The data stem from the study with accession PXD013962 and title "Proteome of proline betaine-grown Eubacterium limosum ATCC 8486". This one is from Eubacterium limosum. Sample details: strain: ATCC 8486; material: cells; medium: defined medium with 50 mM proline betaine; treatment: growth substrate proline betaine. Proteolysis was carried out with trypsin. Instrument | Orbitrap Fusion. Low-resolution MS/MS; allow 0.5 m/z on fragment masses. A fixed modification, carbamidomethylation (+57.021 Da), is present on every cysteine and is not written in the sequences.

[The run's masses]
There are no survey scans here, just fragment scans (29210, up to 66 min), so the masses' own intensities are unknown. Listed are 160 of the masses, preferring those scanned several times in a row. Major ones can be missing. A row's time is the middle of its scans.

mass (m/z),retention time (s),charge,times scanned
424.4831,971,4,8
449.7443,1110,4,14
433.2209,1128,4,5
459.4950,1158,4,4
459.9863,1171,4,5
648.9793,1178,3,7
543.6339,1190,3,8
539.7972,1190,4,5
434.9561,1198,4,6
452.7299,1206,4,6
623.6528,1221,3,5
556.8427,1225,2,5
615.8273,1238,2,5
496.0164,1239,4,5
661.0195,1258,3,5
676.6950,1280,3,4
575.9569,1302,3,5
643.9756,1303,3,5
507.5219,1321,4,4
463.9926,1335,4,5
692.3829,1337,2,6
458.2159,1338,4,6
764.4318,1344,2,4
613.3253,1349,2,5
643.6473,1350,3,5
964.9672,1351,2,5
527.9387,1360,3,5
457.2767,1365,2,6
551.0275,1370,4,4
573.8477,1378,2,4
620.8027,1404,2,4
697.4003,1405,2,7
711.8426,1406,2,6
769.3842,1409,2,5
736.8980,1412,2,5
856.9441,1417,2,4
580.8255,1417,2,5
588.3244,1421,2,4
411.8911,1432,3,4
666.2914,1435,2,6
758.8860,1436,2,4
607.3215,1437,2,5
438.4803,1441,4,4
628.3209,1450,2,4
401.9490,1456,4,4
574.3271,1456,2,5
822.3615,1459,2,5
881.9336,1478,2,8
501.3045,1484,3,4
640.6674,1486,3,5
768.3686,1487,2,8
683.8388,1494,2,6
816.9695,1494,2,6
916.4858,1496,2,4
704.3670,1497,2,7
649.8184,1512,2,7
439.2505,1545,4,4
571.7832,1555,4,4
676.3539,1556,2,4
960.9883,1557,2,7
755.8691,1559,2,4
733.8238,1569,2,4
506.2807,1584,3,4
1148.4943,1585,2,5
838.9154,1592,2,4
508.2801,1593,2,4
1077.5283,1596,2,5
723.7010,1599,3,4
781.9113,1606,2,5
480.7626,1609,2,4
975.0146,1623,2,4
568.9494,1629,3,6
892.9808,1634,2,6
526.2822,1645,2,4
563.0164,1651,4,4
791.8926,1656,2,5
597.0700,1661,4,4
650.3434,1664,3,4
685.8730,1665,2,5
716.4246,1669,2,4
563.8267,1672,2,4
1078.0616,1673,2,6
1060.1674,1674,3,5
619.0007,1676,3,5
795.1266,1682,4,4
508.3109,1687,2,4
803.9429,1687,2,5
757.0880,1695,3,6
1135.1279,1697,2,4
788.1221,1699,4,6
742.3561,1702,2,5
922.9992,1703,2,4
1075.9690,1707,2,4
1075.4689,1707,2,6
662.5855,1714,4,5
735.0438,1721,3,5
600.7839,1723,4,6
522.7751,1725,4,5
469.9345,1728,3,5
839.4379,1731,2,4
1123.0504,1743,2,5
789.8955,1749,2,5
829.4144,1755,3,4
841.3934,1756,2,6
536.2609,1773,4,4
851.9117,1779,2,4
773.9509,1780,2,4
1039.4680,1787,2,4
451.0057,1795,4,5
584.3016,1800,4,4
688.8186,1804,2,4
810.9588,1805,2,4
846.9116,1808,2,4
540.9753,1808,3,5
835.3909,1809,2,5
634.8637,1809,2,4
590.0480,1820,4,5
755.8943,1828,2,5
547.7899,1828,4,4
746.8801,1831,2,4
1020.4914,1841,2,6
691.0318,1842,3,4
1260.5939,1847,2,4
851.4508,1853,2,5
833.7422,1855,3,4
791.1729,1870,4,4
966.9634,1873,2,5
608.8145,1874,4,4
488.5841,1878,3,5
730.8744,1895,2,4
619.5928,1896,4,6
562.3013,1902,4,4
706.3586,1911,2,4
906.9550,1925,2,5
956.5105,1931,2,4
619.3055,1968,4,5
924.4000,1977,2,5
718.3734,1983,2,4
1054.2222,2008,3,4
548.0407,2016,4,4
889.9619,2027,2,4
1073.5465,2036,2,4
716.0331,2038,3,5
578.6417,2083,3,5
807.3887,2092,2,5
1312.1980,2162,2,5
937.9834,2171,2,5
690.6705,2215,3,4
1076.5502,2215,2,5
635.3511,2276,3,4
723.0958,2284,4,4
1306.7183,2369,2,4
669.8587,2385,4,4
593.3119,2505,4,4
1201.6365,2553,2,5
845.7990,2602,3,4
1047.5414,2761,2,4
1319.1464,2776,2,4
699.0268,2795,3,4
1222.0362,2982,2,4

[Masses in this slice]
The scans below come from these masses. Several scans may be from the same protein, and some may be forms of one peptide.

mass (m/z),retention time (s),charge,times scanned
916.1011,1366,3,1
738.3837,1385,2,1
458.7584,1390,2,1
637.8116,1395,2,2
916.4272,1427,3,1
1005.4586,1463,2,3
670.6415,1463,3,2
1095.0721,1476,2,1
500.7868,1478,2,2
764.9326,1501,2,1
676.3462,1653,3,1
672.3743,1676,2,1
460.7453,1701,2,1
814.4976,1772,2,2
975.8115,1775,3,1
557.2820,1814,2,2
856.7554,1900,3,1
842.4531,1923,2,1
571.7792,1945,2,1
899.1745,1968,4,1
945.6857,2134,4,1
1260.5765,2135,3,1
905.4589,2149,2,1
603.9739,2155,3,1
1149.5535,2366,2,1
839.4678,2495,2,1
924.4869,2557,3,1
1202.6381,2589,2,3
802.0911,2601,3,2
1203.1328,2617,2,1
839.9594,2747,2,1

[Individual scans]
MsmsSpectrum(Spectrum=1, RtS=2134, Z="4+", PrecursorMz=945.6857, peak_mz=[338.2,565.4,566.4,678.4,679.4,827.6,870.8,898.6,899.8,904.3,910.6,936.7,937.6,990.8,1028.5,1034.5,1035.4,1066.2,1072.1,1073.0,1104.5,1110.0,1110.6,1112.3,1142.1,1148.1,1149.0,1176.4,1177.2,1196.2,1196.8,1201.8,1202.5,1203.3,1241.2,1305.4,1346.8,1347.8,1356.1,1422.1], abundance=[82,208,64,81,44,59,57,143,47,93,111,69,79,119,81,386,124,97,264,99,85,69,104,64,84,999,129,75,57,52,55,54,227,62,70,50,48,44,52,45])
Explained peaks: 1034.5 -> b26+++, 1072.1 -> b27+++, 565.4 -> y4, 990.8 -> b25+++, 904.3 -> b23+++, 338.2 -> y2, 678.4 -> y5, 937.6 -> y7, 1176.4 -> b20++, 1112.3 -> b19++, 566.4 -> y4 isotope, 827.6 -> b21+++, 1305.4 -> b22++, 1346.8 -> b23-H2O++, 679.4 -> y5 isotope
Putative IDs: {"TSEFLWQEGHTLHETPEEAQEETMQMLNIYR selected as M+2": "95%"}
Source protein: Proline--tRNA ligase (proS, A0AAC9W351)

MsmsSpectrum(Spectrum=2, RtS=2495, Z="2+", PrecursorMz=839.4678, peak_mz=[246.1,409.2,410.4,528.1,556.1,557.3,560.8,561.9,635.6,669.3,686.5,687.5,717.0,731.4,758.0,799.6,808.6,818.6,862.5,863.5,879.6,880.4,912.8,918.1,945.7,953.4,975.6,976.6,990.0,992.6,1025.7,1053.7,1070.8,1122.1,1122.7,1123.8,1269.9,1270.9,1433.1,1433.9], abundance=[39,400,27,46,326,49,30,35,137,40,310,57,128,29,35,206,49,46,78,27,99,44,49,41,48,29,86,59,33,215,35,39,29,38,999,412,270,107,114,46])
Explained peaks: 1122.7 -> y10, 1123.8 -> y10 isotope, 409.2 -> b3, 556.1 -> b4, 686.5 -> y6, 1269.9 -> y11, 992.6 -> b8, 799.6 -> y7, 635.6 -> y11++ or b5-H2O, 717.0 -> y12++, 1433.1 -> y12, 1270.9 -> y11 isotope, 879.6 -> b7, 975.6 -> b8-NH3, 862.5 -> b7-NH3, 976.6 -> b8-NH3 isotope, 687.5 -> y6 isotope, 557.3 -> b4 isotope, 912.8 -> y8, 669.3 -> y6-NH3, 246.1 -> b2, 1025.7 -> y9, 561.9 -> y10++, 410.4 -> b3 isotope, 863.5 -> b7-NH3 isotope
Putative IDs: {"NMYFPLLIPESLLK": "99%"}
Source protein: Proline--tRNA ligase (proS, A0AAC9W351)

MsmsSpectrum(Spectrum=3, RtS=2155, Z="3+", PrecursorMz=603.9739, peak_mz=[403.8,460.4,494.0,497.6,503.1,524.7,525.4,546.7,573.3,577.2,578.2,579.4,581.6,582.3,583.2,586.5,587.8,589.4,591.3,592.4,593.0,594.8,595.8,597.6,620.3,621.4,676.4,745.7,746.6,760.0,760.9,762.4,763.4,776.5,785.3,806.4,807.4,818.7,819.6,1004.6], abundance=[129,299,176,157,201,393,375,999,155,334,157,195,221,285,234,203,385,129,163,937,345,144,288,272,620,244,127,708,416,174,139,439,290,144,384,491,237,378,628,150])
Explained peaks: 620.3 -> y5, 806.4 -> y6, 762.4 -> b6, 524.7 -> y8++, 785.3 -> y12++, 818.7 -> b13++, 460.4 -> y4, 595.8 -> b9++, 582.3 -> b5-NH3, 621.4 -> y5 isotope, 807.4 -> y6 isotope, 503.1 -> b8++, 494.0 -> b8-H2O++, 760.0 -> b12-H2O++, 1004.6 -> b8, 403.8 -> y6++
Putative IDs: {"QLPFLYNQWCSVVR": "90%"}
Source protein: Proline--tRNA ligase (proS, A0AAC9W351)

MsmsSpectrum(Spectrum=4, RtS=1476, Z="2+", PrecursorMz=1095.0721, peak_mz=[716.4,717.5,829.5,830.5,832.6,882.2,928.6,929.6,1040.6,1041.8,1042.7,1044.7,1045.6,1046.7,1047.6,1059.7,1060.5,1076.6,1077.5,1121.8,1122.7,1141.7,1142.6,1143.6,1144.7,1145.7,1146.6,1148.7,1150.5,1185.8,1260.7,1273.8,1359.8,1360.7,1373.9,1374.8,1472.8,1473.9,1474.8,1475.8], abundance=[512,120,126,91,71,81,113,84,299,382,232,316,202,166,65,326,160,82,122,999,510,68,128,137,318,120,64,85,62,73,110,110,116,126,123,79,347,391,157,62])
Explained peaks: 716.4 -> y7, 1473.9 -> b14 isotope, 1041.8 -> y10, 1472.8 -> b14, 1042.7 -> y10 isotope, 829.5 -> y8, 1373.9 -> y14, 717.5 -> y7 isotope, 1359.8 -> b13, 928.6 -> y9, 1260.7 -> b12, 929.6 -> y9 isotope, 1374.8 -> y14 isotope, 1185.8 -> y12
Putative IDs: {"VKEEEVTTSSGIVLPGSAQEK selected as M+1": "90%"}
Source protein: Co-chaperonin GroES (groES, A0AAC9W3J5)

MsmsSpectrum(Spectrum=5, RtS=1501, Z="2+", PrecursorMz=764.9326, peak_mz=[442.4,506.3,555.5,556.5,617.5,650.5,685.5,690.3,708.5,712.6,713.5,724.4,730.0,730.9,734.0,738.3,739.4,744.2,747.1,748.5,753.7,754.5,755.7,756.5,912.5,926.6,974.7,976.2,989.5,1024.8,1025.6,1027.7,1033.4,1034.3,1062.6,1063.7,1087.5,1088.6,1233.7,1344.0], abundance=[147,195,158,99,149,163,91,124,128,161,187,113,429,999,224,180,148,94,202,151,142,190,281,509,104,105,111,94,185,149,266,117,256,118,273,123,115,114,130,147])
Explained peaks: 555.5 -> y5, 1344.0 -> y12, 442.4 -> y4, 1027.7 -> y9, 1087.5 -> b10, 974.7 -> b9, 926.6 -> y8
Putative IDs: {"GKTNTTELELPVVK": "90%"}
Source protein: Lipoprotein (B2M23_17545, A0AAC9W4I9)

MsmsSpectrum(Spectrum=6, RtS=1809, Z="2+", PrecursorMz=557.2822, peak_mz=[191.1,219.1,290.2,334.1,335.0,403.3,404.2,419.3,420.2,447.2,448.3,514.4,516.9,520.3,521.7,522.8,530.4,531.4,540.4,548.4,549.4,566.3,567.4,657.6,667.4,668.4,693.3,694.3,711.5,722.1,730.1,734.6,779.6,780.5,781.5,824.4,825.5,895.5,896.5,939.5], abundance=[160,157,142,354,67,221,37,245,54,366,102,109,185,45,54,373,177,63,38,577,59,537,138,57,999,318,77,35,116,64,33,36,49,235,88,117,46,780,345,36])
Explained peaks: 667.4 -> y5, 895.5 -> y7, 548.4 -> precursor-H2O++, 566.3 -> y4, 447.2 -> b4, 334.1 -> b3, 896.5 -> y7 isotope, 668.4 -> y5 isotope, 419.3 -> a4, 780.5 -> y6, 403.3 -> y3, 530.4 -> b5-H2O, 191.1 -> a2, 219.1 -> b2, 290.2 -> y2, 567.4 -> y4 isotope, 824.4 -> b7, 711.5 -> b6, 448.3 -> b4 isotope, 781.5 -> y6 isotope, 693.3 -> b6-H2O, 531.4 -> b5-H2O isotope, 521.7 -> y8++, 825.5 -> b7 isotope, 520.3 -> a5, 404.2 -> y3 isotope, 939.5 -> b8, 694.3 -> b6-H2O isotope
Putative IDs: {"AFDITYLDR": "99%"}
Source protein: Proline--tRNA ligase (proS, A0AAC9W351)

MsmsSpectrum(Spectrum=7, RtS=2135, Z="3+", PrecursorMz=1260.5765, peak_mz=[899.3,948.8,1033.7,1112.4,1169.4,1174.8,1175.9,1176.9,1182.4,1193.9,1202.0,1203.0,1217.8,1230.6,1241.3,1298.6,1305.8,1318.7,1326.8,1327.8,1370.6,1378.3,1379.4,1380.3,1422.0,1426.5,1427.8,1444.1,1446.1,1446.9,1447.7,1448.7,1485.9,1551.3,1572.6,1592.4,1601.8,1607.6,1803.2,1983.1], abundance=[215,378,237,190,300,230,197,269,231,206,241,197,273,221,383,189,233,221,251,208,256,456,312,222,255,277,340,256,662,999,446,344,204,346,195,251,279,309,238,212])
Explained peaks: 1241.3 -> b21++, 1551.3 -> b26++, 1427.8 -> y11, 1607.6 -> b27++, 1169.4 -> y9, 1176.9 -> b20++, 1444.1 -> y24++, 1422.0 -> b24++, 1592.4 -> y26-H2O++, 1803.2 -> b30++, 1305.8 -> b22++, 899.3 -> b15++, 1485.9 -> b25++, 1112.4 -> b19++, 1298.6 -> y10
Putative IDs: {"TSEFLWQ[+0.9840]EGHTLHETPEEAQEETMQMLNIYR selected as M+1": "40%", "TSEFLWQEGHTLHETPEEAQ[+0.9840]EETMQMLNIYR selected as M+1": "25%", "TSEFLWQEGHTLHETPEEAQEETMQMLNIYR selected as M+2": "25%"}
Either deamidation, or the instrument picked a heavier isotope.
Source protein: Proline--tRNA ligase (proS, A0AAC9W351)

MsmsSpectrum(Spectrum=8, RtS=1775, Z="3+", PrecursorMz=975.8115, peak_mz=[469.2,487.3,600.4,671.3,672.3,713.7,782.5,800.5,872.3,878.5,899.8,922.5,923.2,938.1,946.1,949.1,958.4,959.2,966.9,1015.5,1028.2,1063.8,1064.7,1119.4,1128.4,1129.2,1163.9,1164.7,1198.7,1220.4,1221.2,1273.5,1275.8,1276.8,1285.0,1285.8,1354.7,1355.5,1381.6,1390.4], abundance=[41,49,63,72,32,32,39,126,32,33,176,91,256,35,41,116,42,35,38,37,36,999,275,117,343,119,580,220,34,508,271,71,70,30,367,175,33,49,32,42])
Explained peaks: 1063.8 -> y18++, 1163.9 -> y20++, 1220.4 -> y21++, 1285.0 -> y22++, 1128.4 -> y19++, 899.8 -> y23+++, 800.5 -> b8, 1119.4 -> y19-H2O++ or y19-NH3++, 671.3 -> b7, 1273.5 -> b23++, 1275.8 -> y22-H2O++, 600.4 -> b6, 487.3 -> b5, 1390.4 -> b25++, 958.4 -> y16++, 469.2 -> b5-H2O, 782.5 -> b8-H2O, 938.1 -> y24+++, 1354.7 -> b24++, 878.5 -> y15++, 672.3 -> b7 isotope, 872.3 -> y7, 713.7 -> b13++
Putative IDs: {"GGDKELAEPLCVRPTSETIICSMYAK": "99%"}
Source protein: Proline--tRNA ligase (proS, A0AAC9W351)

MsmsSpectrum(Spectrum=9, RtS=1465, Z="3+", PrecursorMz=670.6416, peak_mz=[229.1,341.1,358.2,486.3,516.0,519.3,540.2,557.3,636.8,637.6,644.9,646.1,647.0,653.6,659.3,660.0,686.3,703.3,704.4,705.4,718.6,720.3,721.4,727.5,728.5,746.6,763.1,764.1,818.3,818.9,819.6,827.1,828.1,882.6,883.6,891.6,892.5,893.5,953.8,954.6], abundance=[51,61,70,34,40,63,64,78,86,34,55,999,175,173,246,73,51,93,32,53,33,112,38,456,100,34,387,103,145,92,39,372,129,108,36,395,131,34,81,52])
Explained peaks: 646.1 -> y11++, 727.5 -> y12++, 891.6 -> y15++, 763.1 -> y13++, 827.1 -> y14++, 653.6 -> b11++, 720.3 -> b6, 882.6 -> y15-H2O++, 703.3 -> b6-NH3, 636.8 -> y11-H2O++, 557.3 -> b5, 358.2 -> b3, 540.2 -> b5-NH3, 519.3 -> y5, 341.1 -> b3-NH3, 705.4 -> y6, 229.1 -> b2, 516.0 -> y9++, 721.4 -> b6 isotope, 486.3 -> b4, 746.6 -> b12++, 704.4 -> b6-NH3 isotope
Putative IDs: {"NNEQAYPYHTSWGVSTR": "99%"}
Source protein: Proline--tRNA ligase (proS, A0AAC9W351)

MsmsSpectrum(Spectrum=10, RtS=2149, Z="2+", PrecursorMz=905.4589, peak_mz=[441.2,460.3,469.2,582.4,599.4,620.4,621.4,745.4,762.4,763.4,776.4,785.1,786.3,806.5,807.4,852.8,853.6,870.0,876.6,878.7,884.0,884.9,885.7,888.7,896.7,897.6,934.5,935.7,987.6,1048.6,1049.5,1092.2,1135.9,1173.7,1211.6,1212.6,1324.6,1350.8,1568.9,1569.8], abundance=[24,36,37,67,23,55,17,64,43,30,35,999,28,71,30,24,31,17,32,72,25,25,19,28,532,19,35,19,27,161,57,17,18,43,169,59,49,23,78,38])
The same neutral mass as scan 3, in a different charge state and at about the same time. The peaks in common include scan 3's b6, y4, y5, y6 and y12++.
Explained peaks: 785.1 -> y12++, 896.7 -> precursor-H2O++, 1211.6 -> y9, 1048.6 -> y8, 1568.9 -> y12, 806.5 -> y6, 582.4 -> b5-NH3, 745.4 -> b6-NH3, 1212.6 -> y9 isotope, 1049.5 -> y8 isotope, 620.4 -> y5, 1324.6 -> y10, 1173.7 -> b9-NH3, 762.4 -> b6, 1569.8 -> y12 isotope, 469.2 -> b4-NH3, 460.3 -> y4, 934.5 -> y7, 876.6 -> b7, 807.4 -> y6 isotope, 987.6 -> b8-NH3, 1350.8 -> b10, 599.4 -> b5, 935.7 -> y7 isotope, 621.4 -> y5 isotope
Putative IDs: {"QLPFLYNQWCSVVR": "99%"}
Source protein: Proline--tRNA ligase (proS, A0AAC9W351)

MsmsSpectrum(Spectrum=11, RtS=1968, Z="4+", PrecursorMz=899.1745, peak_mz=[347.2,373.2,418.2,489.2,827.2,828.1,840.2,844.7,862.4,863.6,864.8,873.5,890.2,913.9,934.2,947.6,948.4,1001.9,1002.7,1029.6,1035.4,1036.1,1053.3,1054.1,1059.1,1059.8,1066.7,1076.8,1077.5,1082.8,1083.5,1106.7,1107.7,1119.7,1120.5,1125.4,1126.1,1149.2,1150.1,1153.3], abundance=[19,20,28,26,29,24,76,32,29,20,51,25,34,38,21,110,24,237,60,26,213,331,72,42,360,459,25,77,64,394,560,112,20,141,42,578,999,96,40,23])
Explained peaks: 1125.4 -> y32+++, 1059.1 -> y29+++, 1001.9 -> y27+++, 1035.4 -> y28+++, 1149.2 -> y33+++ or b33+++, 418.2 -> b5, 489.2 -> b6, 934.2 -> b18++, 347.2 -> b4
Putative IDs: {"FAGAAATYTMEALMHDGQALQSGTSHNLGQHFTK selected as M+2": "85%", "something unlisted": "15%"}
Source protein: Proline--tRNA ligase (proS, A0AAC9W351)

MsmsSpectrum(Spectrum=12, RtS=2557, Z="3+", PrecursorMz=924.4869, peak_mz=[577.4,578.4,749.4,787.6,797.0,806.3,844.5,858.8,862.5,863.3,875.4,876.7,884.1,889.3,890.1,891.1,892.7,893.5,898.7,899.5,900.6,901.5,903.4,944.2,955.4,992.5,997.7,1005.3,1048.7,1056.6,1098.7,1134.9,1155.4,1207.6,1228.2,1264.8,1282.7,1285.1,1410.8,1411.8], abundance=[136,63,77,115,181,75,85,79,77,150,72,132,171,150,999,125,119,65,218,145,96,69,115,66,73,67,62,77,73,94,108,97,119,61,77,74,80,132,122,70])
Explained peaks: 797.0 -> b16-H2O++, 863.3 -> y9, 577.4 -> y5, 1285.1 -> b27++, 1410.8 -> b14, 903.4 -> y10-NH3, 1098.7 -> b10, 1282.7 -> b12, 862.5 -> b17++, 1228.2 -> b26++, 1264.8 -> b12-H2O, 1048.7 -> y12, 955.4 -> b20++, 1411.8 -> b14 isotope, 578.4 -> y5 isotope
Putative IDs: {"TLGINEIEDIALGASLLGAGGGGDPYIGK": "90%"}
Source protein: DUF917 domain-containing protein (PTZ04_07400, A0ABT5UN16)

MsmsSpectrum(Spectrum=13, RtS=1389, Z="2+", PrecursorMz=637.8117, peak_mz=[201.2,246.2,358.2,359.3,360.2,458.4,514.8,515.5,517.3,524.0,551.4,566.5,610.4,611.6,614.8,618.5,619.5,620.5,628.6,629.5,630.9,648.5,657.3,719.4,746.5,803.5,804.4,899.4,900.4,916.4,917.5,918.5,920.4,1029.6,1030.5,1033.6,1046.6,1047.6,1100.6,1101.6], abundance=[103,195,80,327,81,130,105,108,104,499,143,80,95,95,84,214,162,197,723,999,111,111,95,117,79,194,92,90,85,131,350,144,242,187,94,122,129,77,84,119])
Explained peaks: 628.6 -> precursor-H2O++, 524.0 -> y9++, 917.5 -> y8, 359.3 -> y3, 618.5 -> y5, 246.2 -> y2, 803.5 -> y7, 1029.6 -> b9, 918.5 -> y8 isotope, 916.4 -> b8, 458.4 -> y4, 1046.6 -> y9, 201.2 -> a2, 657.3 -> b6, 1030.5 -> b9 isotope, 804.4 -> y7 isotope, 899.4 -> b8-NH3, 1100.6 -> b10, 360.2 -> y3 isotope, 358.2 -> b3, 746.5 -> y6, 1047.6 -> y9 isotope
Putative IDs: {"DIENGQCVLAR": "99%"}
Source protein: Proline--tRNA ligase (proS, A0AAC9W351)

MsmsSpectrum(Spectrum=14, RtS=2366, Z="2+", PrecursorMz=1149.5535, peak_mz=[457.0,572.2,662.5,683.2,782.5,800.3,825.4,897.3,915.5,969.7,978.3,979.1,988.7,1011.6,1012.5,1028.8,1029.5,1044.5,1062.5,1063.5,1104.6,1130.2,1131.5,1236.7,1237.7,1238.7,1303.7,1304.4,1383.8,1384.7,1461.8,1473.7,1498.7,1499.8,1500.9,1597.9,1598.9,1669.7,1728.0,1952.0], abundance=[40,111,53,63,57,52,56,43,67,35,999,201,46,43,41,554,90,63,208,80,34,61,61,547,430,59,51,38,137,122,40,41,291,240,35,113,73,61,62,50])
Explained peaks: 978.3 -> y16++, 1028.8 -> y17++, 1236.7 -> y10, 1237.7 -> y10 isotope, 1498.7 -> y12, 1499.8 -> y12 isotope, 1062.5 -> b9, 1383.8 -> y11, 1384.7 -> y11 isotope, 1597.9 -> y13, 572.2 -> b5, 1063.5 -> b9 isotope, 1598.9 -> y13 isotope, 915.5 -> b8, 683.2 -> b6-H2O, 1044.5 -> b9-H2O, 1131.5 -> a10, 782.5 -> b7-H2O, 825.4 -> y7, 662.5 -> y6, 800.3 -> b7, 1952.0 -> b16, 897.3 -> b8-H2O, 1011.6 -> y8, 1473.7 -> b12
Putative IDs: {"EITPMEVDFPQWYTDVISK": "99%"}
Source protein: Proline--tRNA ligase (proS, A0AAC9W351)

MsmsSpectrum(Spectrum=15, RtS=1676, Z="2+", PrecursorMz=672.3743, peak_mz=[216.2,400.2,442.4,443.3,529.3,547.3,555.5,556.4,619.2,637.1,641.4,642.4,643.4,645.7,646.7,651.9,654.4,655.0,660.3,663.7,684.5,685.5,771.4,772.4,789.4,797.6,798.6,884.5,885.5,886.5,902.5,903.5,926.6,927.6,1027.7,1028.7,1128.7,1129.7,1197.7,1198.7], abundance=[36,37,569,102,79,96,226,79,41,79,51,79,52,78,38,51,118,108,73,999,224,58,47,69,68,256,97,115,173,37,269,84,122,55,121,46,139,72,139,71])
Compared with scan 5, this peptide measures about 185.12 Da lighter. Shared peaks include scan 5's y4, y5, y8 and y9. Moved by the same mass: that scan's b9 to 789.4 (b7 here), b10 to 902.5 (b8 here).
Explained peaks: 663.7 -> precursor-H2O++, 442.4 -> y4, 902.5 -> b8, 797.6 -> y7, 555.5 -> y5, 684.5 -> y6, 885.5 -> b8-NH3, 1197.7 -> b11, 1128.7 -> y10, 926.6 -> y8, 1027.7 -> y9, 884.5 -> b8-H2O, 443.3 -> y4 isotope, 798.6 -> y7 isotope, 547.3 -> b5, 903.5 -> b8 isotope, 642.4 -> b6-H2O, 556.4 -> y5 isotope, 529.3 -> b5-H2O, 660.3 -> b6, 1129.7 -> y10 isotope, 1198.7 -> b11 isotope, 772.4 -> b7-NH3, 789.4 -> b7, 685.5 -> y6 isotope, 927.6 -> y8 isotope, 771.4 -> b7-H2O, 1028.7 -> y9 isotope, 400.2 -> b4-H2O, 886.5 -> b8-NH3 isotope, 216.2 -> b2
Putative IDs: {"TNTTELELPVVK": "99%"}
Source protein: Lipoprotein (B2M23_17545, A0AAC9W4I9)

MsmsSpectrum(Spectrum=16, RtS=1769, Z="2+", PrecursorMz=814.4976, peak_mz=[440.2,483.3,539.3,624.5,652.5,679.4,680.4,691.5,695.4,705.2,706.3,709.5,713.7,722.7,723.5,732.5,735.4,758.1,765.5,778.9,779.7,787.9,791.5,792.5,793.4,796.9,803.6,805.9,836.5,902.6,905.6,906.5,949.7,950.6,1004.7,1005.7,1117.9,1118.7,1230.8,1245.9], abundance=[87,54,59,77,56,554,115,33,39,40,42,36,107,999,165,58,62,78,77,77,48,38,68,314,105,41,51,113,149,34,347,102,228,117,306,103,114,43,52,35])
Explained peaks: 722.7 -> y13++, 679.4 -> y6, 905.6 -> y8, 792.5 -> y7, 1004.7 -> y9, 949.7 -> b9, 723.5 -> b7, 836.5 -> b8, 950.6 -> b9 isotope, 680.4 -> y6 isotope, 713.7 -> y13-H2O++, 793.4 -> y7 isotope, 1005.7 -> y9 isotope, 906.5 -> y8 isotope, 758.1 -> y14++, 624.5 -> b6, 483.3 -> y4, 1245.9 -> y11
Putative IDs: {"IAPTQLVIIPVAQHK": "99%"}
Source protein: Proline--tRNA ligase (proS, A0AAC9W351)

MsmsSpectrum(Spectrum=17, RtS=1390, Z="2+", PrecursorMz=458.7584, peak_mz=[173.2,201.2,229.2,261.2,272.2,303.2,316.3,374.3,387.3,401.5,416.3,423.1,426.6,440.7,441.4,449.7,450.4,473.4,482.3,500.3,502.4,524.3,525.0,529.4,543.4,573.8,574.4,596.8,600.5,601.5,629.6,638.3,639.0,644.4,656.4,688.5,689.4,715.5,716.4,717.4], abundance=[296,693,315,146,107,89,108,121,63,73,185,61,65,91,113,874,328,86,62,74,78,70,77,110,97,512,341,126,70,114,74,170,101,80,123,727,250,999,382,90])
Explained peaks: 449.7 -> precursor-H2O++, 688.5 -> y6, 201.2 -> a2, 229.2 -> b2, 689.4 -> y6 isotope, 638.3 -> b6-H2O, 261.2 -> y2, 656.4 -> b6, 374.3 -> y3, 601.5 -> y5, 316.3 -> b3, 543.4 -> b5, 473.4 -> y4, 401.5 -> y7++
Putative IDs: {"DLSQVINK": "99%"}
Source protein: Lipoprotein (B2M23_17545, A0AAC9W4I9)

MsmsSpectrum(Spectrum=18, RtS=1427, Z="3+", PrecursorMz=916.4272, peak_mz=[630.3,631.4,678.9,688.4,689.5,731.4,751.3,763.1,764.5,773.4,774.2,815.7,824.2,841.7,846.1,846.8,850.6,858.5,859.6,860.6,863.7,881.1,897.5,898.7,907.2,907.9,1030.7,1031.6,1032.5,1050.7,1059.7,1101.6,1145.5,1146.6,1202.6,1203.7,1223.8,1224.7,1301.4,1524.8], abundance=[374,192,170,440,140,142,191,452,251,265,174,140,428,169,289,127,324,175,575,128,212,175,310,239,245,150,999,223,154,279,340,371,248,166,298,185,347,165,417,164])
Explained peaks: 1030.7 -> y10 or y21++, 859.6 -> b17++, 688.4 -> b6, 824.2 -> b16++, 1301.4 -> b26++, 630.3 -> y6, 1101.6 -> y11, 1059.7 -> b21++, 850.6 -> b17-H2O++, 1202.6 -> y12, 1050.7 -> b21-H2O++, 773.4 -> b15++, 764.5 -> b15-H2O++, 1145.5 -> y23++, 631.4 -> y6 isotope, 1203.7 -> y12 isotope, 907.9 -> b18-H2O++, 731.4 -> y7, 689.5 -> b6 isotope
Putative IDs: {"KN[+0.9840]NTTQPGDTAGMEVTADPSTPEGTVK": "35%", "KNN[+0.9840]TTQPGDTAGMEVTADPSTPEGTVK": "35%", "KNNTTQ[+0.9840]PGDTAGMEVTADPSTPEGTVK": "20%", "something unlisted": "10%"}
The site of the modification is ambiguous.
Source protein: Lipoprotein (B2M23_17545, A0AAC9W4I9)

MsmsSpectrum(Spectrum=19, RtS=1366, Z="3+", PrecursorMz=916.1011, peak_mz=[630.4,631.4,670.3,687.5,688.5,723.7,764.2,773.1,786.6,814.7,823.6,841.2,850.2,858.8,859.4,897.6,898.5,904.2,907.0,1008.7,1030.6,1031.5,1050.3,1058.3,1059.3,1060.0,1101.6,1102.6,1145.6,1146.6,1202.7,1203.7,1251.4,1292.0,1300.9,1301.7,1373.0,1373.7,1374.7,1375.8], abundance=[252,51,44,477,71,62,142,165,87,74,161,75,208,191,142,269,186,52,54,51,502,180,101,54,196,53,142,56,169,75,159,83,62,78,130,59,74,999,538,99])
Explained peaks: 1030.6 -> y10, 687.5 -> b6, 897.6 -> y9-H2O, 630.4 -> y6, 850.2 -> b17-H2O++, 1059.3 -> b21++, 1031.5 -> y10 isotope, 773.1 -> b15++, 823.6 -> b16++, 1202.7 -> y12, 764.2 -> b15-H2O++, 1101.6 -> y11, 1300.9 -> b26++ or y26-H2O++, 1203.7 -> y12 isotope, 688.5 -> b6 isotope, 1251.4 -> b25++, 1102.6 -> y11 isotope, 631.4 -> y6 isotope, 1008.7 -> b20++
Putative IDs: {"KNNTTQPGDTAGMEVTADPSTPEGTVK": "90%"}
Source protein: Lipoprotein (B2M23_17545, A0AAC9W4I9)

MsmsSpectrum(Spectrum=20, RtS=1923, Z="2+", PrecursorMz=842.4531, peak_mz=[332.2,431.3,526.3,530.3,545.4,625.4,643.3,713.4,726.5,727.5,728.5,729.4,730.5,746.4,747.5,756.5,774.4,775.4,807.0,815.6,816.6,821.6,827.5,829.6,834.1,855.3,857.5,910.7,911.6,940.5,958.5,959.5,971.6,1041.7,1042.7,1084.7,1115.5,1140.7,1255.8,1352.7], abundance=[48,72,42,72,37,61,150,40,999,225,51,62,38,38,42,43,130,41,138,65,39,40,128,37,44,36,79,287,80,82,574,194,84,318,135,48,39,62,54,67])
Explained peaks: 726.5 -> y7, 958.5 -> b9, 1041.7 -> y10, 910.7 -> y9, 727.5 -> y7 isotope, 959.5 -> b9 isotope, 643.3 -> b6, 1042.7 -> y10 isotope, 774.4 -> b7, 827.5 -> b8-H2O, 940.5 -> b9-H2O, 911.6 -> y9 isotope, 431.3 -> y4, 530.3 -> y5, 1352.7 -> b13, 1140.7 -> y11, 625.4 -> b6-H2O, 1255.8 -> y12, 332.2 -> y3, 756.5 -> b7-H2O, 526.3 -> b5-H2O, 775.4 -> b7 isotope, 821.6 -> y8-H2O, 746.4 -> a7
Putative IDs: {"EVAEDVMAIPVVVGQK": "99%"}
Source protein: Proline--tRNA ligase (proS, A0AAC9W351)

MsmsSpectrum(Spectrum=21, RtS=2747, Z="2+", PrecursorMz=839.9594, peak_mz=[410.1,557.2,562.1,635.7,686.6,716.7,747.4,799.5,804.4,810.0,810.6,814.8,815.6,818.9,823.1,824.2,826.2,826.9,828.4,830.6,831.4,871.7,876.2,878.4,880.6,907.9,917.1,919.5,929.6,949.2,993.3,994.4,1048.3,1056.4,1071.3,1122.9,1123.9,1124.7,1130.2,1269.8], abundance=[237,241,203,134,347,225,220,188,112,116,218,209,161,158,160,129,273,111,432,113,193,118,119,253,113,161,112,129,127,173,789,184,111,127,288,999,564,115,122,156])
Relative to scan 2, the neutral mass is about 0.98 Da heavier. Recurring here: that scan's y6, y7, y10, y10++ and y11.
Explained peaks: 1122.9 -> y10, 1123.9 -> y10 isotope, 686.6 -> y6, 557.2 -> b4, 410.1 -> b3, 562.1 -> y10++, 799.5 -> y7, 1269.8 -> y11, 635.7 -> y11++, 880.6 -> b7
Putative IDs: {"N[+0.9840]MYFPLLIPESLLK": "75%", "something unlisted": "25%"}
Source protein: Proline--tRNA ligase (proS, A0AAC9W351), if the peptide is right

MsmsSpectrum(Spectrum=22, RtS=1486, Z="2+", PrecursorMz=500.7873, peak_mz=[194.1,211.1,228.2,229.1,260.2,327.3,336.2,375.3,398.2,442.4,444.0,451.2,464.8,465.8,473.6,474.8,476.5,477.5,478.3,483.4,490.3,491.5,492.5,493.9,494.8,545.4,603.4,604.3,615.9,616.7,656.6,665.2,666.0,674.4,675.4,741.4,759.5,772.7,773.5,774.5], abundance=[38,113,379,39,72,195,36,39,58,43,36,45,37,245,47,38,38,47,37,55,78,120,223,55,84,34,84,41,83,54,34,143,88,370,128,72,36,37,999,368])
Explained peaks: 773.5 -> y7, 228.2 -> b2, 674.4 -> y6, 774.5 -> y7 isotope, 327.3 -> b3, 675.4 -> y6 isotope, 211.1 -> b2-NH3, 603.4 -> y5, 490.3 -> y4, 260.2 -> y2, 741.4 -> b7, 398.2 -> b4, 483.4 -> a5, 604.3 -> y5 isotope, 375.3 -> y3
Putative IDs: {"VQVALDDIK": "99%"}
Source protein: Proline--tRNA ligase (proS, A0AAC9W351)

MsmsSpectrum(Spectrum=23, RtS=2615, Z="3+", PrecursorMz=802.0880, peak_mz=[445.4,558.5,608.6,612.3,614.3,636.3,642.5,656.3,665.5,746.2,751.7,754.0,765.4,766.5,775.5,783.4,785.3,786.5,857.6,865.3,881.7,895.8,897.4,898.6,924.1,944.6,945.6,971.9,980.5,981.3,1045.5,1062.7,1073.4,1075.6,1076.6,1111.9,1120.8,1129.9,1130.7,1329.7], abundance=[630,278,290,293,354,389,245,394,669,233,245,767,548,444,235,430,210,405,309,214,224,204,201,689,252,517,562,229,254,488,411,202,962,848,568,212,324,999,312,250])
Explained peaks: 1129.9 -> b22++, 1073.4 -> b21++, 1075.6 -> y10, 754.0 -> y14++, 898.6 -> b9, 665.5 -> b13++, 445.4 -> y4, 1076.6 -> y10 isotope, 945.6 -> y18++, 765.4 -> b15-H2O++, 944.6 -> y9, 981.3 -> y19++, 1045.5 -> b10, 786.5 -> y7, 614.3 -> b6, 1120.8 -> b22-H2O++, 857.6 -> y8, 608.6 -> b12++, 558.5 -> y5, 980.5 -> b19++, 924.1 -> b18++, 1329.7 -> b13, 895.8 -> y17++
Putative IDs: {"LDTNAVNAVFGNIMSADILNAIK": "99%"}
Source protein: Lipoprotein (B2M23_17545, A0AAC9W4I9)

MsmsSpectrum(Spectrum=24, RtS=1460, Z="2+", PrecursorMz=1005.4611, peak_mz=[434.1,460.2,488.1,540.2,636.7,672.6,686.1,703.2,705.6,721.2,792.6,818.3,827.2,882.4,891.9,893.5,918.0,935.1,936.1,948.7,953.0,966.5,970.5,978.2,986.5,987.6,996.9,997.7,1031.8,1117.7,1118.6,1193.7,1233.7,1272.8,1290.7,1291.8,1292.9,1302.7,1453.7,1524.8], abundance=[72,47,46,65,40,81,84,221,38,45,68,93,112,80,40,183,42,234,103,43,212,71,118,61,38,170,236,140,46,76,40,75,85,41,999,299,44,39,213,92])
Explained peaks: 1290.7 -> y11, 1291.8 -> y11 isotope, 703.2 -> b6-NH3, 1453.7 -> y12, 893.5 -> y8, 827.2 -> y14++, 1524.8 -> y13, 1193.7 -> y10, 792.6 -> y7, 540.2 -> b5-NH3, 948.7 -> y16++, 705.6 -> y6
Putative IDs: {"NNEQAYPYHTSWGVSTR": "99%"}
Source protein: Proline--tRNA ligase (proS, A0AAC9W351)

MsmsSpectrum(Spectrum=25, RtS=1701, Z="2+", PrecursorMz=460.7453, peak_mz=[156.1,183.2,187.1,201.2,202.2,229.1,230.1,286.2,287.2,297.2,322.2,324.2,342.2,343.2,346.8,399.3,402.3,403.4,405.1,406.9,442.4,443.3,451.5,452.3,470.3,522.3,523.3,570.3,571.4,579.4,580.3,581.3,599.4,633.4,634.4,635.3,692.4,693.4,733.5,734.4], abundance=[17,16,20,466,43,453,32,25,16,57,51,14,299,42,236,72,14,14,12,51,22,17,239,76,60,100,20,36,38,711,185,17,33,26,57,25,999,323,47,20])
Explained peaks: 692.4 -> y6, 579.4 -> y5, 201.2 -> a2, 229.1 -> b2, 693.4 -> y6 isotope, 342.2 -> b3, 346.8 -> y6++, 580.3 -> y5 isotope, 522.3 -> y4, 399.3 -> b4, 470.3 -> b5, 322.2 -> y2, 571.4 -> a6, 599.4 -> b6, 442.4 -> a5, 523.3 -> y4 isotope, 324.2 -> b3-H2O
Putative IDs: {"DILGAEFR": "99%"}
Source protein: Proline--tRNA ligase (proS, A0AAC9W351)

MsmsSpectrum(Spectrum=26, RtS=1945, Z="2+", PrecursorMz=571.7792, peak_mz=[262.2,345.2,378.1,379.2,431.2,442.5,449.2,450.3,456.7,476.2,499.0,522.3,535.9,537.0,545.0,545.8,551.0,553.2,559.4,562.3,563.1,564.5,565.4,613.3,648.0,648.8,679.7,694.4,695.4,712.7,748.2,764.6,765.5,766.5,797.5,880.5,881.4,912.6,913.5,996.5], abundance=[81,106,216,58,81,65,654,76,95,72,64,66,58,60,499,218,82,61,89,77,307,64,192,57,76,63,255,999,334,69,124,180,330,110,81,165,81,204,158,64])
Explained peaks: 694.4 -> y6, 449.2 -> b4, 695.4 -> y6 isotope, 765.5 -> y7, 563.1 -> precursor-H2O++, 378.1 -> b3, 912.6 -> y8, 766.5 -> y7 isotope, 456.7 -> y8++, 431.2 -> b4-H2O, 450.3 -> b4 isotope, 522.3 -> y4-H2O, 996.5 -> b9, 379.2 -> b3 isotope
Putative IDs: {"DDFAPGFFVK": "99%"}
Source protein: NAD(P)-dependent oxidoreductase (PTZ04_04320, A0ABT5UNL6)

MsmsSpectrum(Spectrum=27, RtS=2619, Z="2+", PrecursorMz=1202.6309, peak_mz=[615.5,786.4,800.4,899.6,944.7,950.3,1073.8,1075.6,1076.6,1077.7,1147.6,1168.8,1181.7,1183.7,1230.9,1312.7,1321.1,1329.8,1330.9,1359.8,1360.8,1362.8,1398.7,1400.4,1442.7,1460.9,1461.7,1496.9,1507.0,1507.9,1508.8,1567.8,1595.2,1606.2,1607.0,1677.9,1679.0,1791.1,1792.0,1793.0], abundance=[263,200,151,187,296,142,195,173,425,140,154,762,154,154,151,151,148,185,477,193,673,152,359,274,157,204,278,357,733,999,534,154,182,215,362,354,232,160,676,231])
The same neutral mass as scan 23, at another charge and at about the same time. The peaks in common include that scan's b13, y7, y9 and y10.
Explained peaks: 1507.0 -> y14, 944.7 -> y9, 1606.2 -> y15, 1460.9 -> b14, 786.4 -> y7, 1359.8 -> y13, 1329.8 -> b13, 1075.6 -> y10, 1791.1 -> y17, 1442.7 -> b14-H2O, 1312.7 -> b13-NH3
Putative IDs: {"LDTNAVNAVFGNIMSADILNAIK": "90%"}
Source protein: Lipoprotein (B2M23_17545, A0AAC9W4I9)

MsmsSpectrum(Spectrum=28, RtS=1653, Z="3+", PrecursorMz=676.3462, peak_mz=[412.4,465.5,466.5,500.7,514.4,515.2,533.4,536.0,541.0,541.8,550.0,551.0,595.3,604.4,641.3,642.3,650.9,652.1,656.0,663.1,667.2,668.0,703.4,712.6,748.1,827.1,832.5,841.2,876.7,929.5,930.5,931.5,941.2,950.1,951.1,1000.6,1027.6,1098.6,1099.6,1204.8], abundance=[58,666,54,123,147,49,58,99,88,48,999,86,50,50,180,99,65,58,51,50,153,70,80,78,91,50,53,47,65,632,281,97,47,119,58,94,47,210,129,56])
Explained peaks: 550.0 -> b10++, 465.5 -> y8++, 929.5 -> y8, 930.5 -> y8 isotope, 1098.6 -> b10, 667.2 -> y12++, 514.4 -> b9++, 1099.6 -> b10 isotope, 500.7 -> y9++, 950.1 -> y17++, 1000.6 -> y9, 748.1 -> b14++, 541.0 -> b10-H2O++, 703.4 -> y6, 712.6 -> b13++, 533.4 -> y4, 412.4 -> b7++, 1204.8 -> y11, 832.5 -> y7, 604.4 -> y5, 663.1 -> b12++, 595.3 -> b5, 1027.6 -> b9
Putative IDs: {"KEAEHVEGFAPEVAWVTK": "99%"}
Source protein: Proline--tRNA ligase (proS, A0AAC9W351)

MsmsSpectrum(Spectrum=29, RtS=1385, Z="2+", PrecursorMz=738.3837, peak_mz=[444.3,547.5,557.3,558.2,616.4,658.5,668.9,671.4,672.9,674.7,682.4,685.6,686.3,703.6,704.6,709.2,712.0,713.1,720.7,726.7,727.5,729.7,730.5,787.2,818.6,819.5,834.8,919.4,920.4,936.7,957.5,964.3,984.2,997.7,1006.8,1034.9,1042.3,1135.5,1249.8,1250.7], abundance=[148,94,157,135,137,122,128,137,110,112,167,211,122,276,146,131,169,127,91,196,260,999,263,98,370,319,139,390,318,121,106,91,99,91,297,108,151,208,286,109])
Explained peaks: 729.7 -> precursor-H2O++, 919.4 -> y9, 818.6 -> y8, 1249.8 -> y12, 703.6 -> y7, 685.6 -> y7-H2O, 557.3 -> b5, 704.6 -> y7 isotope, 658.5 -> b6, 1250.7 -> y12 isotope, 547.5 -> y5
Putative IDs: {"ILDSQTN[+0.9840]GVEATVK": "50%", "something unlisted": "50%"}
Source protein: Lipoprotein (B2M23_17545, A0AAC9W4I9), if the peptide is right

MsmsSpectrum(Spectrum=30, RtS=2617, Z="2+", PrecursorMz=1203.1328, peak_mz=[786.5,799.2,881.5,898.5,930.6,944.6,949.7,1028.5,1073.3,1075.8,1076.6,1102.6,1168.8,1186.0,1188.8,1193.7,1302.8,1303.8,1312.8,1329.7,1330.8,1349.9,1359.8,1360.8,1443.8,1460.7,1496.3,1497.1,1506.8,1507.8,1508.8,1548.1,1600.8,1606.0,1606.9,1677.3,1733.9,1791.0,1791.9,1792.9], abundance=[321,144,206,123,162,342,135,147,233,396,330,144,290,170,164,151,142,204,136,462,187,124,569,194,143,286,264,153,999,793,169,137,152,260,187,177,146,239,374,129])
Explained peaks: 1506.8 -> y14, 1507.8 -> y14 isotope, 1359.8 -> y13, 1329.7 -> b13, 1075.8 -> y10, 944.6 -> y9, 1076.6 -> y10 isotope, 786.5 -> y7, 1460.7 -> b14, 1606.0 -> y15, 1791.0 -> y17, 881.5 -> b9-NH3, 1360.8 -> y13 isotope, 1606.9 -> y15 isotope, 1330.8 -> b13 isotope, 1188.8 -> y11, 1600.8 -> b16-H2O, 1193.7 -> precursor-H2O++, 1028.5 -> b10-NH3, 1733.9 -> b17, 1102.6 -> b11, 799.2 -> b8, 1443.8 -> b14-NH3, 1302.8 -> y12, 1312.8 -> b13-NH3, 898.5 -> b9
Putative IDs: {"LDTNAVNAVFGNIMSADILNAIK selected as M+1": "99%"}
Source protein: Lipoprotein (B2M23_17545, A0AAC9W4I9)

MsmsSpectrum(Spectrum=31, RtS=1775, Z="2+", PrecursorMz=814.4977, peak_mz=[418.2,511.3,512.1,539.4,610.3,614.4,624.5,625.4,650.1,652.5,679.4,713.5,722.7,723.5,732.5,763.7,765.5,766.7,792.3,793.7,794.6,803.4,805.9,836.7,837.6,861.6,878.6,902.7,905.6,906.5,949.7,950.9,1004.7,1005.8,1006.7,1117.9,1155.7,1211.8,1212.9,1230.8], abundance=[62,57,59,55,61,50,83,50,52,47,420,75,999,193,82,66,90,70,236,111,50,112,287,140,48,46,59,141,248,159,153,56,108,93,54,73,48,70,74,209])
Same precursor as scan 16 and at about the same time. Recurring here: that scan's b6, b8, b9, y6, y8, y9 and y13++.
Explained peaks: 722.7 -> y13++, 679.4 -> y6, 905.6 -> y8, 906.5 -> y8 isotope, 949.7 -> b9, 836.7 -> b8, 1004.7 -> y9, 624.5 -> b6, 713.5 -> y13-H2O++, 511.3 -> b5, 950.9 -> b9 isotope, 837.6 -> b8 isotope
Putative IDs: {"IAPTQLVIIPVAQHK": "90%"}
Source protein: Proline--tRNA ligase (proS, A0AAC9W351)

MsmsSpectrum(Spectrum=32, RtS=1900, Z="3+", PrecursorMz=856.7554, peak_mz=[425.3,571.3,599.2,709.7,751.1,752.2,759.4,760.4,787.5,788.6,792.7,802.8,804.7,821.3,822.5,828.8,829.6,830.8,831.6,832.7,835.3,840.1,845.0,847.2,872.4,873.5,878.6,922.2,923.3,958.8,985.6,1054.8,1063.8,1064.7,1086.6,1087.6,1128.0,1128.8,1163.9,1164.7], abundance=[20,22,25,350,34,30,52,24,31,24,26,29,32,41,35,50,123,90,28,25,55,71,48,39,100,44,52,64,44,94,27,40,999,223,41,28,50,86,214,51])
Compared with scan 8, this peptide measures about 357.17 Da lighter. Recurring here: that scan's y7, y15++, y16++, y18++, y19++ and y20++.
Explained peaks: 1063.8 -> y18++, 709.7 -> y18+++, 1163.9 -> y20++, 872.4 -> y7, 958.8 -> y16++, 759.4 -> y6, 878.6 -> y15++, 828.8 -> y14++, 1128.0 -> y19++, 873.5 -> y7 isotope, 1086.6 -> y9, 751.1 -> y13++, 1087.6 -> y9 isotope, 792.7 -> b14++, 599.2 -> y5, 760.4 -> y6 isotope, 425.3 -> b4-H2O
Putative IDs: {"ELAEPLCVRPTSETIICSMYAK": "99%"}
Source protein: Proline--tRNA ligase (proS, A0AAC9W351)

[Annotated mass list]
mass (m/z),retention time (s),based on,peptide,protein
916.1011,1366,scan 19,KNNTTQPGDTAGMEVTADPSTPEGTVK,Lipoprotein (A0AAC9W4I9)
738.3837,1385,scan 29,ILDSQTN[+0.9840]GVEATVK (uncertain),"Lipoprotein (A0AAC9W4I9), if the peptide is right"
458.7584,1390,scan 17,DLSQVINK,Lipoprotein (A0AAC9W4I9)
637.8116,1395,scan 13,DIENGQCVLAR,proS
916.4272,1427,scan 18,KN[+0.9840]NTTQPGDTAGMEVTADPSTPEGTVK (site uncertain),Lipoprotein (A0AAC9W4I9)
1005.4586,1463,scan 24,NNEQAYPYHTSWGVSTR,proS
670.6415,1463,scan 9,NNEQAYPYHTSWGVSTR,proS
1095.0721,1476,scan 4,VKEEEVTTSSGIVLPGSAQEK selected as M+1,groES
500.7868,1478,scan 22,VQVALDDIK,proS
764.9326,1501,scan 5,GKTNTTELELPVVK,Lipoprotein (A0AAC9W4I9)
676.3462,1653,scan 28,KEAEHVEGFAPEVAWVTK,proS
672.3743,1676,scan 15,TNTTELELPVVK,Lipoprotein (A0AAC9W4I9)
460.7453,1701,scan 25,DILGAEFR,proS
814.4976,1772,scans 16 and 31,IAPTQLVIIPVAQHK,proS
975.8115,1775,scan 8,GGDKELAEPLCVRPTSETIICSMYAK,proS
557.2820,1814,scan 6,AFDITYLDR,proS
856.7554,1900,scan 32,ELAEPLCVRPTSETIICSMYAK,proS
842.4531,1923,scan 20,EVAEDVMAIPVVVGQK,proS
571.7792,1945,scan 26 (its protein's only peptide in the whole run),DDFAPGFFVK,NAD(P)-dependent oxidoreductase (A0ABT5UNL6) (rests on one peptide)
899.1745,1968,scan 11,FAGAAATYTMEALMHDGQALQSGTSHNLGQHFTK selected as M+2,proS
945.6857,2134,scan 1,TSEFLWQEGHTLHETPEEAQEETMQMLNIYR selected as M+2,proS
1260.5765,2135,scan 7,TSEFLWQ[+0.9840]EGHTLHETPEEAQEETMQMLNIYR selected as M+1 (uncertain),proS
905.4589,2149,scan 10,QLPFLYNQWCSVVR,proS
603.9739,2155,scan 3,QLPFLYNQWCSVVR,proS
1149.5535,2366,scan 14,EITPMEVDFPQWYTDVISK,proS
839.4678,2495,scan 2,NMYFPLLIPESLLK,proS
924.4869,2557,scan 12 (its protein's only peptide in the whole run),TLGINEIEDIALGASLLGAGGGGDPYIGK,DUF917 domain-containing protein (A0ABT5UN16) (rests on one peptide)
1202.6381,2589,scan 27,LDTNAVNAVFGNIMSADILNAIK,Lipoprotein (A0AAC9W4I9)
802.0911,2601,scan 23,LDTNAVNAVFGNIMSADILNAIK,Lipoprotein (A0AAC9W4I9)
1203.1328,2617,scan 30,LDTNAVNAVFGNIMSADILNAIK selected as M+1,Lipoprotein (A0AAC9W4I9)
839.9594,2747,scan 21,N[+0.9840]MYFPLLIPESLLK (uncertain),"proS, if the peptide is right"

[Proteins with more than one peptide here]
- Scans 1, 2, 3, 6, 7, 8, 9, 10, 11, 13, 14, 16, 20, 22, 24, 25, 28, 31 and 32: 15 peptides of Proline--tRNA ligase (proS, A0AAC9W351). These scans cover residues 11-29, 70-127, 134-147, 158-204, 210-269, 290-304, 316-323, 356-366 and 373-381 of its 483 residues. Scan 21 may belong here too.
- Scans 5, 15, 17, 18, 19, 23, 27 and 30: 5 peptides of Lipoprotein (B2M23_17545, A0AAC9W4I9). These scans cover residues 25-51, 134-141, 161-174 and 183-205 of its 213 residues. Scan 29 may belong here too.